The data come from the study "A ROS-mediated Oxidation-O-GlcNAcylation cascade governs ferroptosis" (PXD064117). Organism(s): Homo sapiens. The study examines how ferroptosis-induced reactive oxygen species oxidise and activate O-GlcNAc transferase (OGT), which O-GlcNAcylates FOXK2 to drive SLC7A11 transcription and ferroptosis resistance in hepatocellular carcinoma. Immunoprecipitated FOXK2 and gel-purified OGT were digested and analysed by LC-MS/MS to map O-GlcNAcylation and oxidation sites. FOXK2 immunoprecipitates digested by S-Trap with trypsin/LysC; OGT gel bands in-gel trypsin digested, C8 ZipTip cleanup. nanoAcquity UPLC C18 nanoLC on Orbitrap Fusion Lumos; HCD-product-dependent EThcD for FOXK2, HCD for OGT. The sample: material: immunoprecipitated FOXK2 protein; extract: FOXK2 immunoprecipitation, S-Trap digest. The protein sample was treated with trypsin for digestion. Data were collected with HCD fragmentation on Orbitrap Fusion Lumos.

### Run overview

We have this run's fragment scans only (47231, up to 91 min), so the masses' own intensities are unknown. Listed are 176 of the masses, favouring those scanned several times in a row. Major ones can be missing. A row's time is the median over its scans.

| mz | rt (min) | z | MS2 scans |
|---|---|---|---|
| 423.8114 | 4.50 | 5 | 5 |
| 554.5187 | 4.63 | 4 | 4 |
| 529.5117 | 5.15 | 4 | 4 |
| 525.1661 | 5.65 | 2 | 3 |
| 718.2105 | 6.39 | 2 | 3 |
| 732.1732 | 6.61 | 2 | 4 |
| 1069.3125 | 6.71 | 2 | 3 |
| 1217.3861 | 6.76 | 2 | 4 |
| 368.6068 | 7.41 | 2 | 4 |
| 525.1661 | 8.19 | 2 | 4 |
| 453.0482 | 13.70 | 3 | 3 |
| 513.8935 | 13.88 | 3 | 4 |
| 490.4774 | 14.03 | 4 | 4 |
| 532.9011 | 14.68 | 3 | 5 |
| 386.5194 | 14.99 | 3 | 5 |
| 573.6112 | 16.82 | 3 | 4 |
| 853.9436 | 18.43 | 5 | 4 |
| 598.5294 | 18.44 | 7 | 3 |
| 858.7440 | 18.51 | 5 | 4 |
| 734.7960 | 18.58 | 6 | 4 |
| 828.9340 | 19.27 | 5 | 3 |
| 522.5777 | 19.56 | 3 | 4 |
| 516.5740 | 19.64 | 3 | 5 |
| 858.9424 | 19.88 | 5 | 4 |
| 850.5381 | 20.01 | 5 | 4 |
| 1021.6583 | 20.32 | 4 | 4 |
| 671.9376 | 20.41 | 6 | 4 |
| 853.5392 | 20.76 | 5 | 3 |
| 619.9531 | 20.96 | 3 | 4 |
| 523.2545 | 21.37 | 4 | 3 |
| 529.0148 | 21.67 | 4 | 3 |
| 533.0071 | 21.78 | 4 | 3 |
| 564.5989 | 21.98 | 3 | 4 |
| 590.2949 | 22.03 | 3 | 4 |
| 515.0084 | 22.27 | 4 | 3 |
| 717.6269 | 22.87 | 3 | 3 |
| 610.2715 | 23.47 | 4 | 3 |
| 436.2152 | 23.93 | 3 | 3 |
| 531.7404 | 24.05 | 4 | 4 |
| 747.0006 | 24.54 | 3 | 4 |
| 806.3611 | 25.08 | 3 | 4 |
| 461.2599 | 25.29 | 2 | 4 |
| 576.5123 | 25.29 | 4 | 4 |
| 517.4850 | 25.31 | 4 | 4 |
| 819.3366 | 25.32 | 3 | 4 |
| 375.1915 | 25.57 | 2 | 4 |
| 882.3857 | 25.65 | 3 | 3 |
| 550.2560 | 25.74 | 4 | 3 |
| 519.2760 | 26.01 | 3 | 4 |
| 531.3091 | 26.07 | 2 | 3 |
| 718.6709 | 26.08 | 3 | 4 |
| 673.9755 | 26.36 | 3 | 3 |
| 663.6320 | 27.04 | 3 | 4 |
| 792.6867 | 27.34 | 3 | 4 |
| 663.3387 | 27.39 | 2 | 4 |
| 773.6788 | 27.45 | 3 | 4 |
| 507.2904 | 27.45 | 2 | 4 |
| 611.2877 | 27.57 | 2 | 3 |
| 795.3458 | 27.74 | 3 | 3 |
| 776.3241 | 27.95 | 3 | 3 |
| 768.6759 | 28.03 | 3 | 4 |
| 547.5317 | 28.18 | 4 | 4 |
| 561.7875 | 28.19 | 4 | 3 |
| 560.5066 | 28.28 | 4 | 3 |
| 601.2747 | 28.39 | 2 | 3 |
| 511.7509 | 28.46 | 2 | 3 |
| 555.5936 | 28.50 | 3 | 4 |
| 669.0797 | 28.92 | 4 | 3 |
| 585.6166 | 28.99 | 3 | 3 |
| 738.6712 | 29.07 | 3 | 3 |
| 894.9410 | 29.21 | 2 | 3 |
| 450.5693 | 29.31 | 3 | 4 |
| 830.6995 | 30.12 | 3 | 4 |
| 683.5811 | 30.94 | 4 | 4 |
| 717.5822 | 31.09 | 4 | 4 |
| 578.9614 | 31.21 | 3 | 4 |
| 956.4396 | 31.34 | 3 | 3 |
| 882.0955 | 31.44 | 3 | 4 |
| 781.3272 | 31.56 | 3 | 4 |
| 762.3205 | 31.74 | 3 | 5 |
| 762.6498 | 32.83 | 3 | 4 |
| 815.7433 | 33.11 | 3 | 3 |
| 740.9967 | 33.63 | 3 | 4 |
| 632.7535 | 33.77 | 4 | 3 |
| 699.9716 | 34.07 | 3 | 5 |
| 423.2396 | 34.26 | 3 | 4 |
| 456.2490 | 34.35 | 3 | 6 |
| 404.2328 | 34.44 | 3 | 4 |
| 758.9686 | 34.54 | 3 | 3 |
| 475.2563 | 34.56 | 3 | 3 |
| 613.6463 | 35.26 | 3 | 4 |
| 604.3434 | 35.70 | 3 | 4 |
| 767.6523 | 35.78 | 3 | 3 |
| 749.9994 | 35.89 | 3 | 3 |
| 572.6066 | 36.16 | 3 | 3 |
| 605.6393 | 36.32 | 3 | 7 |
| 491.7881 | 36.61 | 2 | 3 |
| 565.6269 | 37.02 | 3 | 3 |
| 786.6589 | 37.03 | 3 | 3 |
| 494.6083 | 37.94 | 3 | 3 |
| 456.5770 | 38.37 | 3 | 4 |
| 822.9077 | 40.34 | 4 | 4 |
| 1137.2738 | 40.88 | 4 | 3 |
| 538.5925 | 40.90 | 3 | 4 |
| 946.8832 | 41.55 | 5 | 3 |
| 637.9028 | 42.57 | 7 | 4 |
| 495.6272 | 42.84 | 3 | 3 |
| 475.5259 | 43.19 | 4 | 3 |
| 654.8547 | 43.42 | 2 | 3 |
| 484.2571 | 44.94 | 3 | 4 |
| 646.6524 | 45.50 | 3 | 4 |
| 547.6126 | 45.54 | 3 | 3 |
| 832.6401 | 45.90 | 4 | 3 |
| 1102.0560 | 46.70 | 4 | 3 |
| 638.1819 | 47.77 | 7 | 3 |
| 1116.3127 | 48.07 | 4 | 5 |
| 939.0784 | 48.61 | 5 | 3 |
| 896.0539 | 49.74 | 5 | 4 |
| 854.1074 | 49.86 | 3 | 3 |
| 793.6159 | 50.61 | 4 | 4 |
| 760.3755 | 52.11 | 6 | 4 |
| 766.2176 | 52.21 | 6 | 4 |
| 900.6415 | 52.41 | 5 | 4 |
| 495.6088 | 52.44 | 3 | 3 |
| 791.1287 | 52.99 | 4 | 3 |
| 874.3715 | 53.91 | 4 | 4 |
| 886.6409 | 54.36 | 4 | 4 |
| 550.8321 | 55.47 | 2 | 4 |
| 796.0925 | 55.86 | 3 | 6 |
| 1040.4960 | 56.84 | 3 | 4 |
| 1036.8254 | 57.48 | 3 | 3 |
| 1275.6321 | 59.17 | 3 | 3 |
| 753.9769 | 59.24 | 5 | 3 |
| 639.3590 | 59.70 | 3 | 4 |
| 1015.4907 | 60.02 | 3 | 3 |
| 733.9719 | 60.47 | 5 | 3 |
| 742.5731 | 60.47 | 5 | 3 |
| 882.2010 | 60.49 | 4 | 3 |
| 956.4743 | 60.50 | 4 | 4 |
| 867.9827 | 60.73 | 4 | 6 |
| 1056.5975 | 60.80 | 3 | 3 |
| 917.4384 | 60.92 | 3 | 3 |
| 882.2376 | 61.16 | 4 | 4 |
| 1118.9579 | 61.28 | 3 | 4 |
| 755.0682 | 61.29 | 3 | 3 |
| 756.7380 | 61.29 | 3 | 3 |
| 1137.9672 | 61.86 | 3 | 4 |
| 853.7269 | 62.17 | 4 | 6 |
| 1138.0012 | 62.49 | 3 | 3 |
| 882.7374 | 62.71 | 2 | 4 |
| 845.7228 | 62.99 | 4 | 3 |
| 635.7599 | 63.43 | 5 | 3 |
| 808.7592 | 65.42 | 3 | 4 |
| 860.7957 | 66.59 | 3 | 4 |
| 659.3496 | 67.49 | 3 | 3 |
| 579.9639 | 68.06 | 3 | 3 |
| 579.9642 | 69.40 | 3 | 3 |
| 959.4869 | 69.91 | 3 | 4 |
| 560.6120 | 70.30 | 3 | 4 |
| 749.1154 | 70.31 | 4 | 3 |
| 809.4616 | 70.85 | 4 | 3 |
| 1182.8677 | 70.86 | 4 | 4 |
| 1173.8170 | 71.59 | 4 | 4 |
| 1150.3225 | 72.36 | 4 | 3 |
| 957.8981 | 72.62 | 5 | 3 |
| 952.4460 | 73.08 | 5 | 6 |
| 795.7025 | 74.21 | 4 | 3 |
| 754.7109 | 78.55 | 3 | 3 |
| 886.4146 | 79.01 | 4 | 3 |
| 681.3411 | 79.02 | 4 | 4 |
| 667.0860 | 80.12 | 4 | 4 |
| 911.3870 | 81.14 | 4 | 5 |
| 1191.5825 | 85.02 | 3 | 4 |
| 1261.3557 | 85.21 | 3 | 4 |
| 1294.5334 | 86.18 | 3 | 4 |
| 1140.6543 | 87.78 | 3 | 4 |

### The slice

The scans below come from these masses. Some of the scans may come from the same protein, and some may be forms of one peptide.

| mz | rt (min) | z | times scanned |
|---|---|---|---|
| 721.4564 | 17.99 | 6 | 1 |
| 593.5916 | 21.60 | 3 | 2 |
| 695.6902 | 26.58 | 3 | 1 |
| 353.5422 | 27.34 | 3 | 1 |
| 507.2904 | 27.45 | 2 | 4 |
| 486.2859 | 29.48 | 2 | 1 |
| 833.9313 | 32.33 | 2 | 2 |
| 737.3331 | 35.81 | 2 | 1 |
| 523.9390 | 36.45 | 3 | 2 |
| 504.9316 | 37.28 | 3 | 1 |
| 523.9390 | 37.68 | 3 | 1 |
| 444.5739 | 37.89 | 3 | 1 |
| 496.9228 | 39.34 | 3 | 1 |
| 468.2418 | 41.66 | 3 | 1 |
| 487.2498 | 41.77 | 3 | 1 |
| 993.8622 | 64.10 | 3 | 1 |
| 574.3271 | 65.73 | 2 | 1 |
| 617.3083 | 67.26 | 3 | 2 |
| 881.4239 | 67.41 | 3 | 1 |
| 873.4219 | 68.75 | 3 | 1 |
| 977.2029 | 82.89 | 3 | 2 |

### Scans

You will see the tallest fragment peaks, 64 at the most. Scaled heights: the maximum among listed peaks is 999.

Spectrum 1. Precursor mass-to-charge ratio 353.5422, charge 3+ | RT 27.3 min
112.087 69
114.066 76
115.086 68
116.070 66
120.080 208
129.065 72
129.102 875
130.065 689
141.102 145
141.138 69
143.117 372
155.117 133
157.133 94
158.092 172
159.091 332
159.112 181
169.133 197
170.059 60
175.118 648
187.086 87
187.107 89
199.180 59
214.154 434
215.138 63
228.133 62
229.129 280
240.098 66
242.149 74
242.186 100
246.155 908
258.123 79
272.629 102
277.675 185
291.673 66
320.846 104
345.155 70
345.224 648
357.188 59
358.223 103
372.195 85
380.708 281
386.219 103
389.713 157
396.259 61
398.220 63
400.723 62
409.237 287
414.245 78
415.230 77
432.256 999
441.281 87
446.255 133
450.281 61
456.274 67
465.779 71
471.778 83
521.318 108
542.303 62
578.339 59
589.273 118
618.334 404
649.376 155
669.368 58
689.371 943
Call: [Carbamidomethyl]-ALKAWSVAR, 0.90
From: Albumin (ALB, P02769, Bos taurus), a common contaminant
Marked peaks:
112.087: imm(R-NH3)
129.065: b1
158.092: y1-NH3
159.091: imm(W)
159.112: internal SV-CO
175.118: y1
187.107: internal SV
214.154: a2
229.129: y2-NH3
242.149: b2
242.186: internal LK
246.155: y2
258.123: internal AW
345.155: internal AWS
345.224: y3
386.219: internal KAW
400.723: y7-NH3^2
409.237: y7^2
414.245: y4-H2O
415.230: y4-NH3
432.256: y4
441.281: b4
465.779: y8^2
618.334: y5
689.371: y6

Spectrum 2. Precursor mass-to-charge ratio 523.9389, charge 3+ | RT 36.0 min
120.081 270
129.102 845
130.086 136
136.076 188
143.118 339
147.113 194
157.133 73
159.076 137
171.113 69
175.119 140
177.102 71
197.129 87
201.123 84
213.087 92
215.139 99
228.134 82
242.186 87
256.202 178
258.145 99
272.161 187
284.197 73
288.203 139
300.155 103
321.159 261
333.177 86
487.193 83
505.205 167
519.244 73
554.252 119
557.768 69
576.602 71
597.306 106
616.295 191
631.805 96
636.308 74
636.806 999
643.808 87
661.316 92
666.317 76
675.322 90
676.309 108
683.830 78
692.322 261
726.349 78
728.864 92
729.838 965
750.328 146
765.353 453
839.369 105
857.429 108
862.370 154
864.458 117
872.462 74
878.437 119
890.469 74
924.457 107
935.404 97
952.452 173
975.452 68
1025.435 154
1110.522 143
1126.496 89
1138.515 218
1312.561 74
Call: IGLATAGEPYH[Carbamidomethyl]DIR, 0.40; alternatively IGLATAGEPYHD[Carbamidomethyl]IR, 0.30
From: Ubiquitin carboxyl-terminal hydrolase BAP1 (BAP1, Q92560), if the peptide is right
Marked peaks, taking the likeliest candidate:
136.076: imm(Y)
143.118: a2
171.113: b2
175.119: y1
256.202: a3
284.197: b3
288.203: y2
557.768: y9^2
597.306: y4
643.808: y11^2
728.864: y13^2
857.429: y6

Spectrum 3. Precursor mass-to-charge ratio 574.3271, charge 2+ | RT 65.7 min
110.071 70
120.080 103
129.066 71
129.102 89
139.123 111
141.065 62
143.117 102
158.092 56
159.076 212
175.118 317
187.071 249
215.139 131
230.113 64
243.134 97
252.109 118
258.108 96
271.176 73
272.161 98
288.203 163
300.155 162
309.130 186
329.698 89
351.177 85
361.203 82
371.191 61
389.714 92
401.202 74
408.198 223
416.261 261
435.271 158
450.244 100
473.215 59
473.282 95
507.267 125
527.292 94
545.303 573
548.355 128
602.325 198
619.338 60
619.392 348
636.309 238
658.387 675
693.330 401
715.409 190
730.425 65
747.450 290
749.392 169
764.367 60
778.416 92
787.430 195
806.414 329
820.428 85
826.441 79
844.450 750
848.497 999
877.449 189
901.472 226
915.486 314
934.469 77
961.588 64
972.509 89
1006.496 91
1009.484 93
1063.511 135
Call: DAITQALFLR, 0.99
From: WD repeat-containing protein 3 (WDR3, Q9UNX4)
Marked peaks:
120.080: imm(F)
158.092: y1-NH3
159.076: a2
175.118: y1
187.071: b2
271.176: y2-NH3
272.161: a3
288.203: y2
300.155: b3
401.202: b4
435.271: y3
548.355: y4
619.392: y5
730.425: y6-NH3
747.450: y6
848.497: y7
961.588: y8

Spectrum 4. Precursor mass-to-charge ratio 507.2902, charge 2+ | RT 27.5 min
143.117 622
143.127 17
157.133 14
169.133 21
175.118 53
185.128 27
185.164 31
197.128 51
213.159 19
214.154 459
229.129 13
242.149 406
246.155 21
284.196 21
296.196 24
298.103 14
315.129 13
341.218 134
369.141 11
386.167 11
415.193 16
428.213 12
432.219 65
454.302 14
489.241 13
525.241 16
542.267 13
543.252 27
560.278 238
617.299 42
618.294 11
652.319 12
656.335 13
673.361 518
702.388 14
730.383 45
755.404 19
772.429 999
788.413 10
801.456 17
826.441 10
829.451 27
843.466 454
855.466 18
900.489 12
Call: LGALELNQR, 0.80
From: TBC1 domain family member 30 (TBC1D30, Q9Y2I9), if the peptide is right
Marked peaks:
143.117: a2
157.133: internal AL-CO
175.118: y1
185.128: internal AL
214.154: a3
242.149: b3
755.404: y6-NH3
772.429: y6
826.441: y7-NH3
843.466: y7
900.489: y8

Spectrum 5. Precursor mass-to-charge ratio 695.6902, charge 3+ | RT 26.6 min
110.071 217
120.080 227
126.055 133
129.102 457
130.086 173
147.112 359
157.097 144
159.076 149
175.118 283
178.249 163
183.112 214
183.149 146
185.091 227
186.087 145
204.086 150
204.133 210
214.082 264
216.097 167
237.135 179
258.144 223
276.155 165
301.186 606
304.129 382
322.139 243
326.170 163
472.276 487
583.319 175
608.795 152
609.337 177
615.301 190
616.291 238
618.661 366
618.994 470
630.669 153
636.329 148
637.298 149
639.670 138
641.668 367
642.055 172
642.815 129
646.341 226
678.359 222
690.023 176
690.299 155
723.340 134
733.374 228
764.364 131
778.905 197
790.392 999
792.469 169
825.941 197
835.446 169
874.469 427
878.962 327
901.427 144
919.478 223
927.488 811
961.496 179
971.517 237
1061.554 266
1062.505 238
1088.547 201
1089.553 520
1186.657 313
Call: GSSPSIRPIQGSQGSSSPVEK, 0.99
From: Ubiquitin carboxyl-terminal hydrolase BAP1 (BAP1, Q92560)
Marked peaks:
129.102: y1-H2O
130.086: y1-NH3
147.112: y1
214.082: b3-H2O
258.144: y2-H2O
276.155: y2
326.170: internal PVE
472.276: y4
618.661: y18^3
618.994: y18^3 isotope
646.341: y6
733.374: y7
778.905: y15^2
790.392: y8
835.446: y16^2
878.962: y17^2
901.427: y9-NH3
927.488: y18^2
1062.505: y11

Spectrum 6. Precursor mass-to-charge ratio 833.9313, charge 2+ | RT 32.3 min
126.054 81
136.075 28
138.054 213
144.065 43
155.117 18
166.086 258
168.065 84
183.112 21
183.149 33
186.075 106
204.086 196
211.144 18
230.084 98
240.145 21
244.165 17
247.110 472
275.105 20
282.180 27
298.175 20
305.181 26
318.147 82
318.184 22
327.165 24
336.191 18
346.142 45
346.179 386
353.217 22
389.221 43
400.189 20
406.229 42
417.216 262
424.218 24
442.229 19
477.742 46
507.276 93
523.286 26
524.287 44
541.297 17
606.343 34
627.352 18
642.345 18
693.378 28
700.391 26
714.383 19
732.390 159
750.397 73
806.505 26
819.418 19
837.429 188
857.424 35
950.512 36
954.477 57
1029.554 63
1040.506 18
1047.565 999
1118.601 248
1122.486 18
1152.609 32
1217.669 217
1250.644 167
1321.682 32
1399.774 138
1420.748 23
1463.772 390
Call: VM[Oxidation]VAPISGSVTTGTK with O-linked sugar of composition HexNAc1 (+203.079 Da); the site is not settled, 0.90
From: Nucleosome-remodeling factor subunit BPTF (BPTF, Q12830)
Marked peaks:
138.054: HexNAc fragment
144.065: HexNAc fragment
168.065: HexNAc-2H2O
183.112: b2-CH4SO
183.149: internal PI-CO
186.075: HexNAc-H2O
204.086: HexNAc
211.144: internal PI
247.110: b2
282.180: b3-CH4SO
298.175: internal PIS
305.181: y3
318.147: internal M[Oxidation]VA
318.184: a3
346.179: b3
353.217: b4-CH4SO
389.221: a4
406.229: y4
417.216: b4
442.229: internal PISGS
507.276: y5
524.287: y11^2
541.297: internal PISGSV
606.343: y6
627.352: b6
693.378: y7
714.383: b7
732.390: y8-H2O
750.397: y8
819.418: y9-H2O
837.429: y9
950.512: y10
1029.554: y11-H2O
1047.565: y11
1118.601: y12
1217.669: y13
1463.772: Y0

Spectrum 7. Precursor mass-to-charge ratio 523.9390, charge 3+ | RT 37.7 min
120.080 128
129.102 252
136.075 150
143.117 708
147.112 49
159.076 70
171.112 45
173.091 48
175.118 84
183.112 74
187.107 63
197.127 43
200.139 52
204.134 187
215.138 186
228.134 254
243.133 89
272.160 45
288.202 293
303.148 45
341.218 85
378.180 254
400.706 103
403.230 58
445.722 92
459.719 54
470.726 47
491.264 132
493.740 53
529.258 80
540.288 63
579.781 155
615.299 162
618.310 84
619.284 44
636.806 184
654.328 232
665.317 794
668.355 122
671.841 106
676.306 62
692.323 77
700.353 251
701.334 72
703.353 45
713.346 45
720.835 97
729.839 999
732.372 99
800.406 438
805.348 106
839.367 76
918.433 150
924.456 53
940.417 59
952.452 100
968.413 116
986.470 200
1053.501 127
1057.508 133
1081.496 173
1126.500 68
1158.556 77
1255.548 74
Call: [Carbamidomethyl]-IGLATAGEPYHDIR, 0.80
From: Ubiquitin carboxyl-terminal hydrolase BAP1 (BAP1, Q92560), if the peptide is right
Marked peaks:
136.075: imm(Y)
143.117: a1
171.112: b1
175.118: y1
200.139: a2
228.134: b2
288.202: y2
341.218: b3
400.706: y6^2
403.230: y3
493.740: y8^2
529.258: y9^2
540.288: y4
579.781: y10^2
615.299: y11^2
671.841: y12^2
700.353: y13^2
703.353: y5
800.406: y6
986.470: y8
1057.508: y9
1158.556: y10

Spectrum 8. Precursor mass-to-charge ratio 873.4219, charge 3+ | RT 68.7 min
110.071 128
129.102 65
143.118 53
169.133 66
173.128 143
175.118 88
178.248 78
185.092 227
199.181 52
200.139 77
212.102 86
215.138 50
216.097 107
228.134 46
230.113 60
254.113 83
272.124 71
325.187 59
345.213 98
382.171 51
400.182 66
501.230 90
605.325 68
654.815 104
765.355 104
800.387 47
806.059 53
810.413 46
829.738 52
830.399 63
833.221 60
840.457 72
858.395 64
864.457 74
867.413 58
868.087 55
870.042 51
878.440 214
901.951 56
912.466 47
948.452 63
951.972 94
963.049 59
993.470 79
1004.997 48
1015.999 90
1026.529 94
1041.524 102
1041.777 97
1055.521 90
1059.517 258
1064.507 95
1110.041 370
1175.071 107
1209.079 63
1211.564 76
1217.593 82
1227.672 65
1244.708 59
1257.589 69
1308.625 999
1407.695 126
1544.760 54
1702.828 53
Call: [Acetyl]-AASQTSQTVASHVPFADLC[Carbamidomethyl]STLER, 0.99
From: DNA ligase 4 (LIG4, P49917)
Marked peaks:
110.071: imm(H)
175.118: y1
185.092: b2
212.102: internal QT-H2O
215.138: internal TL
216.097: internal SQ
230.113: internal QT
254.113: b3-H2O
272.124: b3
382.171: b4-H2O
400.182: b4
501.230: b5
605.325: y5
654.815: y11^2
765.355: y6
867.413: p-H2O^3
878.440: y7
951.972: y17^2
993.470: y8
1015.999: y18^2
1059.517: y19^2
1064.507: y9
1110.041: y20^2
1209.079: y22-NH3^2
1211.564: b12
1217.593: y22^2
1308.625: y11
1407.695: b14
1544.760: y13
1702.828: y15

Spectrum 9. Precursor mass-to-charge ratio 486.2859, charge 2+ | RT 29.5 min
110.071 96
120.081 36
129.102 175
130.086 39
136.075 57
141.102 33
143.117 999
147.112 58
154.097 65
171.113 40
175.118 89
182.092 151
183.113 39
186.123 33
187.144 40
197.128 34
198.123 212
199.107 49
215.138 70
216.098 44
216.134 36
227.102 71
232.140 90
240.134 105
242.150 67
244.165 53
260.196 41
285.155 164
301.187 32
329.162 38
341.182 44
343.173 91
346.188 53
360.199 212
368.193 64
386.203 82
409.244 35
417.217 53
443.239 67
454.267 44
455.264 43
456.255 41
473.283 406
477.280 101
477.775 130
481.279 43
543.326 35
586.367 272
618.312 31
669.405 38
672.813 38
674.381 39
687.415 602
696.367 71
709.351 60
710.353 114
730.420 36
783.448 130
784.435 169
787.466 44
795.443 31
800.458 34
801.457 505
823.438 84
Call: [Carbamidomethyl]-LAGVTLGQR, 0.90; alternatively AVSGAIVAQR, 0.05
From: DNA (cytosine-5)-methyltransferase 1 (DNMT1, P26358)
Marked peaks, taking the likeliest candidate:
143.117: a1
171.113: b1
175.118: y1
187.144: internal TL-CO
197.128: internal TL-H2O
215.138: internal TL
242.150: b2
343.173: y3-NH3
360.199: y3
456.255: y4-NH3
473.283: y4
477.280: p-H2O^2
477.775: p-NH3^2
481.279: b5-H2O
730.420: y7
783.448: y8-H2O
784.435: y8-NH3
801.457: y8

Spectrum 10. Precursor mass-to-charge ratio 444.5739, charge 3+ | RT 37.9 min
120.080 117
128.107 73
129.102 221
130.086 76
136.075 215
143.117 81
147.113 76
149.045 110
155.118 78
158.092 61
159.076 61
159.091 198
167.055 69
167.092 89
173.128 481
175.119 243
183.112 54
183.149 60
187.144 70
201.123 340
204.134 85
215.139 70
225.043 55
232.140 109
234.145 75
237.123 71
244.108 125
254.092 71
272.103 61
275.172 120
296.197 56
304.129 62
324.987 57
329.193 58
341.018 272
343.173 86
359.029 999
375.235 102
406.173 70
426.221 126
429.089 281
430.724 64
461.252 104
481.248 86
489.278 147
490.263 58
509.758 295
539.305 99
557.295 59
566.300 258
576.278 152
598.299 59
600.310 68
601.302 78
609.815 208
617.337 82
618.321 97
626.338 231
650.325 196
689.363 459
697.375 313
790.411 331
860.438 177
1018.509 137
Call: LSLGTYASLH[Carbamidomethyl]GR, 0.90
From: LIM domain and actin-binding protein 1 (LIMA1, Q9UHB6)
Marked peaks:
136.075: imm(Y)
158.092: y1-NH3
173.128: a2
175.119: y1
183.112: b2-H2O
201.123: b2
232.140: y2
296.197: b3-H2O
426.221: y3
430.724: y7^2
481.248: y8^2
509.758: y9^2
539.305: y4
557.295: y10-H2O^2
566.300: y10^2
601.302: y11-NH3^2
609.815: y11^2
626.338: y5
697.375: y6
860.438: y7
1018.509: y9

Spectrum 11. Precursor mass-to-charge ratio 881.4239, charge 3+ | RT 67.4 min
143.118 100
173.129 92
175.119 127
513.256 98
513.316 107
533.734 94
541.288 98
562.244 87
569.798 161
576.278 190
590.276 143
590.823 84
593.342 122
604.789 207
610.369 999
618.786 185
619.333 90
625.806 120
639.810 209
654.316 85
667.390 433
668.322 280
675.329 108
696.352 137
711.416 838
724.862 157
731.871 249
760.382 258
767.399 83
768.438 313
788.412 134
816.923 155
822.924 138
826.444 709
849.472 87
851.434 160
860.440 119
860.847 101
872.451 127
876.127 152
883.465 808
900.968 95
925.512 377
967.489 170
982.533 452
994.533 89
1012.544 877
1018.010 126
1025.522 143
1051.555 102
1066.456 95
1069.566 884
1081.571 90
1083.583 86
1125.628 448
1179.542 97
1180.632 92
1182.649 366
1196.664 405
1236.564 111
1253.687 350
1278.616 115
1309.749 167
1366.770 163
Call: not identified

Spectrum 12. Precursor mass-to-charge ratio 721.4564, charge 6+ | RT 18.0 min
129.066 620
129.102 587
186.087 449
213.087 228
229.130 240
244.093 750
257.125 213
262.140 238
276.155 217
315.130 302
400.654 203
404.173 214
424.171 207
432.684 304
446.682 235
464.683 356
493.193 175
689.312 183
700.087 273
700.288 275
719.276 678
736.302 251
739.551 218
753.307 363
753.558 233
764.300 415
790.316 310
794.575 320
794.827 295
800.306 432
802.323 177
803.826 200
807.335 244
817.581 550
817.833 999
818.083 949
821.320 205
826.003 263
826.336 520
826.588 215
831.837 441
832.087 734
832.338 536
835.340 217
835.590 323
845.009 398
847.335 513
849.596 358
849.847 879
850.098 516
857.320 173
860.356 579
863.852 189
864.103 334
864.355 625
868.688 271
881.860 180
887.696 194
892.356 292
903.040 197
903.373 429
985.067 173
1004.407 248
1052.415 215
Call: no reliable match

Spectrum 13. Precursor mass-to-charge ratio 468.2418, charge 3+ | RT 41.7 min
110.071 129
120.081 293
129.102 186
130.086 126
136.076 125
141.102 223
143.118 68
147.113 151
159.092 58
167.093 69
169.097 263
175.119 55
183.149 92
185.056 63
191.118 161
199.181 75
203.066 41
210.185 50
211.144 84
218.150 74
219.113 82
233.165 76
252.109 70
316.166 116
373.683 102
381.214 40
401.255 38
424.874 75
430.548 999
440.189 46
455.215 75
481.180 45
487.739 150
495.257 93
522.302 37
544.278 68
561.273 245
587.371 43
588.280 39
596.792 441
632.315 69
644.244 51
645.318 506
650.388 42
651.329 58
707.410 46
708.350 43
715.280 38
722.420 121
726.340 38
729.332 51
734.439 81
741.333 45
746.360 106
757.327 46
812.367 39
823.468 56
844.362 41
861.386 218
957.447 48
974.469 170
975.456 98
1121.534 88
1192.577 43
Call: LPAFLDNHNYAK, 0.99
From: Ubiquitin carboxyl-terminal hydrolase BAP1 (BAP1, Q92560)
Marked peaks:
110.071: imm(H)
120.081: imm(F)
129.102: y1-H2O
130.086: y1-NH3
136.076: imm(Y)
141.102: internal PA-CO
147.113: y1
169.097: internal PA
183.149: a2
191.118: internal AF-CO
211.144: b2
218.150: y2
219.113: internal AF
252.109: internal NH
316.166: internal PAF
373.683: y6^2
381.214: y3
430.548: y11^3
481.180: internal DNHN
487.739: y8^2
495.257: y4
544.278: internal PAFLD
561.273: y9^2
588.280: y10-NH3^2
596.792: y10^2
632.315: y5
645.318: y11^2
729.332: y6-NH3
746.360: y6
844.362: y7-NH3
861.386: y7
957.447: y8-NH3
974.469: y8
1121.534: y9
1192.577: y10

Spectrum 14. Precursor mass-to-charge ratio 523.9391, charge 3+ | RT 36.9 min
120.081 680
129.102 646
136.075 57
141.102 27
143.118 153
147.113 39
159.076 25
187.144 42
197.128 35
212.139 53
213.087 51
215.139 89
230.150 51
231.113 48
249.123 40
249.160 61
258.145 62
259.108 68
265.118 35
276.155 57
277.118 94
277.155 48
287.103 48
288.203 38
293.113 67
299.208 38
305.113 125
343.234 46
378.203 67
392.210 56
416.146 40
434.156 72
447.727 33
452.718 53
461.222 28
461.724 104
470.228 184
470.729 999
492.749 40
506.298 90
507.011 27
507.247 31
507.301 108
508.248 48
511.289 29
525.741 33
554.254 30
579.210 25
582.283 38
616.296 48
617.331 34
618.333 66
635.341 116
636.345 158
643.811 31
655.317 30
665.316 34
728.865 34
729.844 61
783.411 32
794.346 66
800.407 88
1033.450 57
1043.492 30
Call: IGLATAGE[Carbamidomethyl]PYHDIR, 0.35
From: Ubiquitin carboxyl-terminal hydrolase BAP1 (BAP1, Q92560), if the peptide is right
Marked peaks:
136.075: imm(Y)
143.118: a2
288.203: y2
643.811: y11^2
728.865: y13^2
800.407: y6
1043.492: y8

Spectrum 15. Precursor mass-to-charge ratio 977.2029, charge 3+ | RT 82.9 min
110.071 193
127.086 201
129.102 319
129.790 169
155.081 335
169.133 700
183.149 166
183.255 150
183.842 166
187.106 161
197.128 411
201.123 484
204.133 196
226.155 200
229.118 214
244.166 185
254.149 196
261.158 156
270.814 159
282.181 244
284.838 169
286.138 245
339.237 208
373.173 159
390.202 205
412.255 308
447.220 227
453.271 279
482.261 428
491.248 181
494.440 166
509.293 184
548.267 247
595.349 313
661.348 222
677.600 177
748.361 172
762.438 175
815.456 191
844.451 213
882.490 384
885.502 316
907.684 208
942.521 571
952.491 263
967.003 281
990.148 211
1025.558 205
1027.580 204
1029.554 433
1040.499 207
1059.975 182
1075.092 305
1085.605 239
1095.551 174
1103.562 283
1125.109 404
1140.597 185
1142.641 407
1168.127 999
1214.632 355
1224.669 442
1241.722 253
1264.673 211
Call: DLGPVISTGLLHLAEDGVLSPLALTE[Carbamidomethyl]GGK, 0.40
From: Ubiquitin carboxyl-terminal hydrolase BAP1 (BAP1, Q92560), if the peptide is right
Marked peaks:
110.071: imm(H)
129.102: y1-H2O
187.106: y2-NH3
201.123: a2
204.133: y2
229.118: b2
254.149: internal GPV
261.158: y3
282.181: internal PLA
286.138: b3
447.220: y4
482.261: b5
548.267: y5
595.349: b6
661.348: y6
942.521: y9
1029.554: y10
1142.641: y11
1168.127: y23^2
1224.669: y24^2
1241.722: y12

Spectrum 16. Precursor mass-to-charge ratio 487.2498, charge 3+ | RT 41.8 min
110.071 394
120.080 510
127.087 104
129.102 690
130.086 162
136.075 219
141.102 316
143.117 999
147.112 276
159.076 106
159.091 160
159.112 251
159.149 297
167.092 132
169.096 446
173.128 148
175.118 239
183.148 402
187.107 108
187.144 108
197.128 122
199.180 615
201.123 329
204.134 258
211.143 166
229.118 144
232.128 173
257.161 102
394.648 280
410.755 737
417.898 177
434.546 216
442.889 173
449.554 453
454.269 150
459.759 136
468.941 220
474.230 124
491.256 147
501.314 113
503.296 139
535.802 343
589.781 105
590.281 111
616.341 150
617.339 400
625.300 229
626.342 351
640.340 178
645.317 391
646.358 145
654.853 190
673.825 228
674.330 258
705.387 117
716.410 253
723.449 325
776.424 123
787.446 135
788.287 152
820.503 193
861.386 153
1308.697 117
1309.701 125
Call: no reliable match

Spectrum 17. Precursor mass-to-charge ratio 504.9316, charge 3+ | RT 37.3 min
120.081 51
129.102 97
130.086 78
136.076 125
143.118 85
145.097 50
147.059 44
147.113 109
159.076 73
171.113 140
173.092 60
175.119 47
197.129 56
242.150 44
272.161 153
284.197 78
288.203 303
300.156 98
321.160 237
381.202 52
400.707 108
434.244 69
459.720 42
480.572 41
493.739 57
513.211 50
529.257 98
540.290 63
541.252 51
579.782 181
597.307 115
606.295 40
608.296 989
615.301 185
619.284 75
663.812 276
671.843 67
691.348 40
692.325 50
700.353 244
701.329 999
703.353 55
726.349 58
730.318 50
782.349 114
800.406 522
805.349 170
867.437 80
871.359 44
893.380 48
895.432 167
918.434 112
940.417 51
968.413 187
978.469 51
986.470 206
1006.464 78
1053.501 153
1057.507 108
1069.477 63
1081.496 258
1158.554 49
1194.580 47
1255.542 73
Call: IGLATAGEPYHDIR, 0.99
From: Ubiquitin carboxyl-terminal hydrolase BAP1 (BAP1, Q92560)
Marked peaks:
136.076: imm(Y)
143.118: a2
171.113: b2
175.119: y1
242.150: internal GLA
284.197: b3
288.203: y2
400.707: y6^2
493.739: y8^2
513.211: internal PYHD
529.257: y9^2
540.290: y4
579.782: y10^2
606.295: y11-H2O^2
615.301: y11^2
671.843: y12^2
691.348: y13-H2O^2
700.353: y13^2
703.353: y5
800.406: y6
986.470: y8
1057.507: y9
1158.554: y10

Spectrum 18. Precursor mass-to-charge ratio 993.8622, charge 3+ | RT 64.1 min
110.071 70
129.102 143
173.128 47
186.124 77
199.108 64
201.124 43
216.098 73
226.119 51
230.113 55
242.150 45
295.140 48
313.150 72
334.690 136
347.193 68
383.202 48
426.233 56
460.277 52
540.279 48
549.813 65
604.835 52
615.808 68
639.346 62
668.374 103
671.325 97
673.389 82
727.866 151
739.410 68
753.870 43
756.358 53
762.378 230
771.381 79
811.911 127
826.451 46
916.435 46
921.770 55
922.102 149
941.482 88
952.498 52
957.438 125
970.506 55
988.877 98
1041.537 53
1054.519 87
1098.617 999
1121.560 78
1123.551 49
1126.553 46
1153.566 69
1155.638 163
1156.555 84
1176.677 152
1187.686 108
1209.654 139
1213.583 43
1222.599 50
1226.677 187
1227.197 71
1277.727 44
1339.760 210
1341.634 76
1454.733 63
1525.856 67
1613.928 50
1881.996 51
Call: GTGK[Carbamidomethyl]PGALSGSADGQLSVLQPNTINVLAEK, 0.35; alternatively [Carbamidomethyl]-GTGKPGALSGSADGQLSVLQPNTINVLAEK, 0.35
From: Ubiquitin carboxyl-terminal hydrolase BAP1 (BAP1, Q92560), if the peptide is right
Marked peaks, taking the likeliest candidate:
129.102: y1-H2O
173.128: internal LS-CO
201.124: internal LS
216.098: b3
226.119: internal QP
242.150: internal QL
295.140: internal PNT-H2O
313.150: internal PNT
347.193: y3
383.202: b4-H2O
426.233: internal PNTI
460.277: y4
540.279: internal PNTIN
549.813: y10^2
604.835: y11-H2O^2
639.346: internal PNTINV
671.325: b15^2
673.389: y6
727.866: b16^2
739.410: b8
762.378: b17-H2O^2
771.381: b17^2
811.911: b18-H2O^2
826.451: b9
941.482: b20^2
952.498: b11-H2O
970.506: b11
1041.537: b12
1098.617: y10
1156.555: b13
1209.654: y11-NH3
1213.583: b14
1226.677: y11
1339.760: y12
1341.634: b15
1454.733: b16
1525.856: y14

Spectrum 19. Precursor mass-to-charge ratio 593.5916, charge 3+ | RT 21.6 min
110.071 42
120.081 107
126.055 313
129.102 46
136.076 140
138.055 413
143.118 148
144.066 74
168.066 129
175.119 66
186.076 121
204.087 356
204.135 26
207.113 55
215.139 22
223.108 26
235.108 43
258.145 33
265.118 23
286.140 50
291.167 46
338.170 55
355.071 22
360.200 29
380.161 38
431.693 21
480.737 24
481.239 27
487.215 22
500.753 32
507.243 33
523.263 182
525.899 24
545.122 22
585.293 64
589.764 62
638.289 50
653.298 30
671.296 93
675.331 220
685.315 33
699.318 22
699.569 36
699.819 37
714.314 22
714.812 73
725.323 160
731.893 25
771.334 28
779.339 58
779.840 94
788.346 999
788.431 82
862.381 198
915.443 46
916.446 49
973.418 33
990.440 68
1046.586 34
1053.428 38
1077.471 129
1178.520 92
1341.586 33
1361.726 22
Call: FSYTSQHSDYGQR and O-linked sugar of composition HexNAc1 (+203.079 Da), position not fixed by the fragments, 0.90
From: Kin of IRRE-like protein 1 (KIRREL1, Q96J84)
Marked peaks:
110.071: imm(H)
120.081: imm(F)
136.076: imm(Y)
138.055: HexNAc fragment
144.066: HexNAc fragment
168.066: HexNAc-2H2O
175.119: y1
186.076: HexNAc-H2O
204.087: HexNAc
207.113: a2
235.108: b2
265.118: internal YT
360.200: y3
380.161: b3-H2O
431.693: y7^2
487.215: y8-NH3^2
523.263: y4
525.899: Y0^3
589.764: y10^2
638.289: y5
671.296: y11^2
714.314: b6
714.812: y12^2
725.323: y6
788.346: Y0^2
862.381: y7
973.418: y8-NH3
990.440: y8
1053.428: b9
1077.471: y9
1178.520: y10
1341.586: y11

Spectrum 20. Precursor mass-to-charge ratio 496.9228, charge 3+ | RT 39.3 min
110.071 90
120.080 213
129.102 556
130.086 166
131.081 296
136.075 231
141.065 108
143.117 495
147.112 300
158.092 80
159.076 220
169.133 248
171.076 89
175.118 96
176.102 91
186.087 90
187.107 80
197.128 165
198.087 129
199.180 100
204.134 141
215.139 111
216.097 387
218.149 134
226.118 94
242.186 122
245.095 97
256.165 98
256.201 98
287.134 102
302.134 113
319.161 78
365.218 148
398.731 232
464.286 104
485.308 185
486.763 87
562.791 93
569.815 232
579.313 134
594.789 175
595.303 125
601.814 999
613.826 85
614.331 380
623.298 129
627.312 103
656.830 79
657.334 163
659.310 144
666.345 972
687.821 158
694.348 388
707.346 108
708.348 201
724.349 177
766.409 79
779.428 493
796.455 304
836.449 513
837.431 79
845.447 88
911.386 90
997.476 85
Call: TGQPM[Oxidation]IHIYLD[Carbamidomethyl]K, 0.75
From: RNA-binding protein EWS (EWSR1, Q01844), if the peptide is right
Marked peaks:
110.071: imm(H)
129.102: y1-H2O
130.086: y1-NH3
131.081: a2
136.075: imm(Y)
141.065: b2-H2O
147.112: y1
159.076: b2
287.134: b3
302.134: y2-NH3
319.161: y2
569.815: y9-CH4SO^2
595.303: y4
601.814: y9^2
656.830: y10-H2O^2
657.334: y10-NH3^2
694.348: y11^2
845.447: y6

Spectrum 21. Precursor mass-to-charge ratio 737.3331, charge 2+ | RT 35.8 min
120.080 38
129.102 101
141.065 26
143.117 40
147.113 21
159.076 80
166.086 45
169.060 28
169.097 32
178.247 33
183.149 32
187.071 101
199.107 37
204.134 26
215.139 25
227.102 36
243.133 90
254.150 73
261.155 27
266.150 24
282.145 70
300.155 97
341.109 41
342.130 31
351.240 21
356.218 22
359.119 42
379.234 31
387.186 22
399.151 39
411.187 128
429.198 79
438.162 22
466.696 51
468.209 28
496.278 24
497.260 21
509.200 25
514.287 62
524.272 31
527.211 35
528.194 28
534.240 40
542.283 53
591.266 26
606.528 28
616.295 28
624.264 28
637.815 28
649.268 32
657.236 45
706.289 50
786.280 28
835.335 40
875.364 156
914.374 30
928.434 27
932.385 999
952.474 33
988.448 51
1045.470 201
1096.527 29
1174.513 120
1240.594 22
Call: EGLELPED[Carbamidomethyl]EEEK, 0.35; alternatively EGLELPE[Carbamidomethyl]DEEEK, 0.20; alternatively EGLELPEDE[Carbamidomethyl]EEK, 0.10
From: Heat shock protein HSP 90-beta (HSP90AB1, P08238) (or a close relative), if the peptide is right
Marked peaks, taking the likeliest candidate:
129.102: y1-H2O
147.113: y1
159.076: a2
169.060: b2-H2O
187.071: b2
199.107: internal PE-CO
215.139: internal LE-CO
227.102: internal PE
243.133: internal LE
282.145: b3-H2O
300.155: b3
356.218: internal LEL
387.186: y3-H2O
399.151: internal PED[Carbamidomethyl]
411.187: b4-H2O
429.198: b4
466.696: y7^2
514.287: a5
524.272: b5-H2O
528.194: internal PED[Carbamidomethyl]E
534.240: y4
542.283: b5
657.236: internal PED[Carbamidomethyl]EE
706.289: y5
786.280: internal PED[Carbamidomethyl]EEE
835.335: y6
914.374: y7-H2O
932.385: y7
1045.470: y8
1174.513: y9

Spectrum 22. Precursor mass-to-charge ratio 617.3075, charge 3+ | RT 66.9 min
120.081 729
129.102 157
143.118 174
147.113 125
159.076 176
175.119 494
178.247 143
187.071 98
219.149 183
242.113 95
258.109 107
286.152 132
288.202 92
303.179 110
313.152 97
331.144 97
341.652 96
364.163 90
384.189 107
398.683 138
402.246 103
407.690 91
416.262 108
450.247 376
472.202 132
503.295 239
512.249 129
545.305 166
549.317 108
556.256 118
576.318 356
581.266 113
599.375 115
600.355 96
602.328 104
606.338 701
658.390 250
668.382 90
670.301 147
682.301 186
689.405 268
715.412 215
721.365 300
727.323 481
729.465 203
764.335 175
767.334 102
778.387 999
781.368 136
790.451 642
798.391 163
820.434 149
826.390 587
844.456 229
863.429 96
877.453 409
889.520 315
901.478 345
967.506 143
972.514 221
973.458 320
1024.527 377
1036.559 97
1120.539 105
Call: PGSAAQTNSM[Oxidation]VTLGC[Carbamidomethyl]LVK, 0.99
Marked peaks:
129.102: y1-H2O
147.113: y1
242.113: b3
313.152: b4
384.189: b5
512.249: b6
576.318: y5
689.405: y6
790.451: y7
889.520: y8
1036.559: y9

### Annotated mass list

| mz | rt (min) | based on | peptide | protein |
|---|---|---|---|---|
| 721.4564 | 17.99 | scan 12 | unknown | - |
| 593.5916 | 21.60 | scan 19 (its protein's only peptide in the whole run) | FSYTSQHSDYGQR + O-linked sugar of composition HexNAc1 (+203.079 Da) (site open) | KIRREL1 (rests on one peptide) |
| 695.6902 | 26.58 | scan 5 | GSSPSIRPIQGSQGSSSPVEK | BAP1 |
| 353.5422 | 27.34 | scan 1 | [Carbamidomethyl]-ALKAWSVAR | ALB of Bos taurus, a contaminant |
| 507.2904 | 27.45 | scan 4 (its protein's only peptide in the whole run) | LGALELNQR (uncertain) | TBC1D30, if the peptide is right (rests on one peptide) |
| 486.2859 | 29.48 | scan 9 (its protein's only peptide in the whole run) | [Carbamidomethyl]-LAGVTLGQR | DNMT1 (rests on one peptide) |
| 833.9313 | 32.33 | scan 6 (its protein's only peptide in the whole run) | VM[Oxidation]VAPISGSVTTGTK and O-linked sugar of composition HexNAc1 (+203.079 Da), position not fixed by the fragments | BPTF (rests on one peptide) |
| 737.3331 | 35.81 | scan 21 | EGLELPED[Carbamidomethyl]EEEK (only a guess) | HSP90AB1 (or a close relative), if the peptide is right |
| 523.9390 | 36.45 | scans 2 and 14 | IGLATAGEPYH[Carbamidomethyl]DIR (only a guess) | BAP1, if the peptide is right |
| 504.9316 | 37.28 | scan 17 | IGLATAGEPYHDIR | BAP1 |
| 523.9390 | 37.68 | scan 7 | [Carbamidomethyl]-IGLATAGEPYHDIR (uncertain) | BAP1, if the peptide is right |
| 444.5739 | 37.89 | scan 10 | LSLGTYASLH[Carbamidomethyl]GR | LIMA1 |
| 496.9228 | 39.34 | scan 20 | TGQPM[Oxidation]IHIYLD[Carbamidomethyl]K (uncertain) | EWSR1, if the peptide is right |
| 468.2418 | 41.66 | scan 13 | LPAFLDNHNYAK | BAP1 |
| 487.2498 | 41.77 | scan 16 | unknown | - |
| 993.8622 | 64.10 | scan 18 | GTGK[Carbamidomethyl]PGALSGSADGQLSVLQPNTINVLAEK (only a guess) | BAP1, if the peptide is right |
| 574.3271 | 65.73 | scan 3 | DAITQALFLR | WDR3 |
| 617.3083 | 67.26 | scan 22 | PGSAAQTNSM[Oxidation]VTLGC[Carbamidomethyl]LVK | - |
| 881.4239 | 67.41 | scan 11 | unknown | - |
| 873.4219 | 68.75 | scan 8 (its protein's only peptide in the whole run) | [Acetyl]-AASQTSQTVASHVPFADLC[Carbamidomethyl]STLER | LIG4 (rests on one peptide) |
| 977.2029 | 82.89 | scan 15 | DLGPVISTGLLHLAEDGVLSPLALTE[Carbamidomethyl]GGK (only a guess) | BAP1, if the peptide is right |

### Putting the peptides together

- Scans 5, 13 and 17: 3 peptides of Ubiquitin carboxyl-terminal hydrolase BAP1 (BAP1, Q92560). These scans cover residues 214-227, 357-368 and 581-601 of its 729 residues. Scans 2, 7, 14, 15 and 18 may belong here too.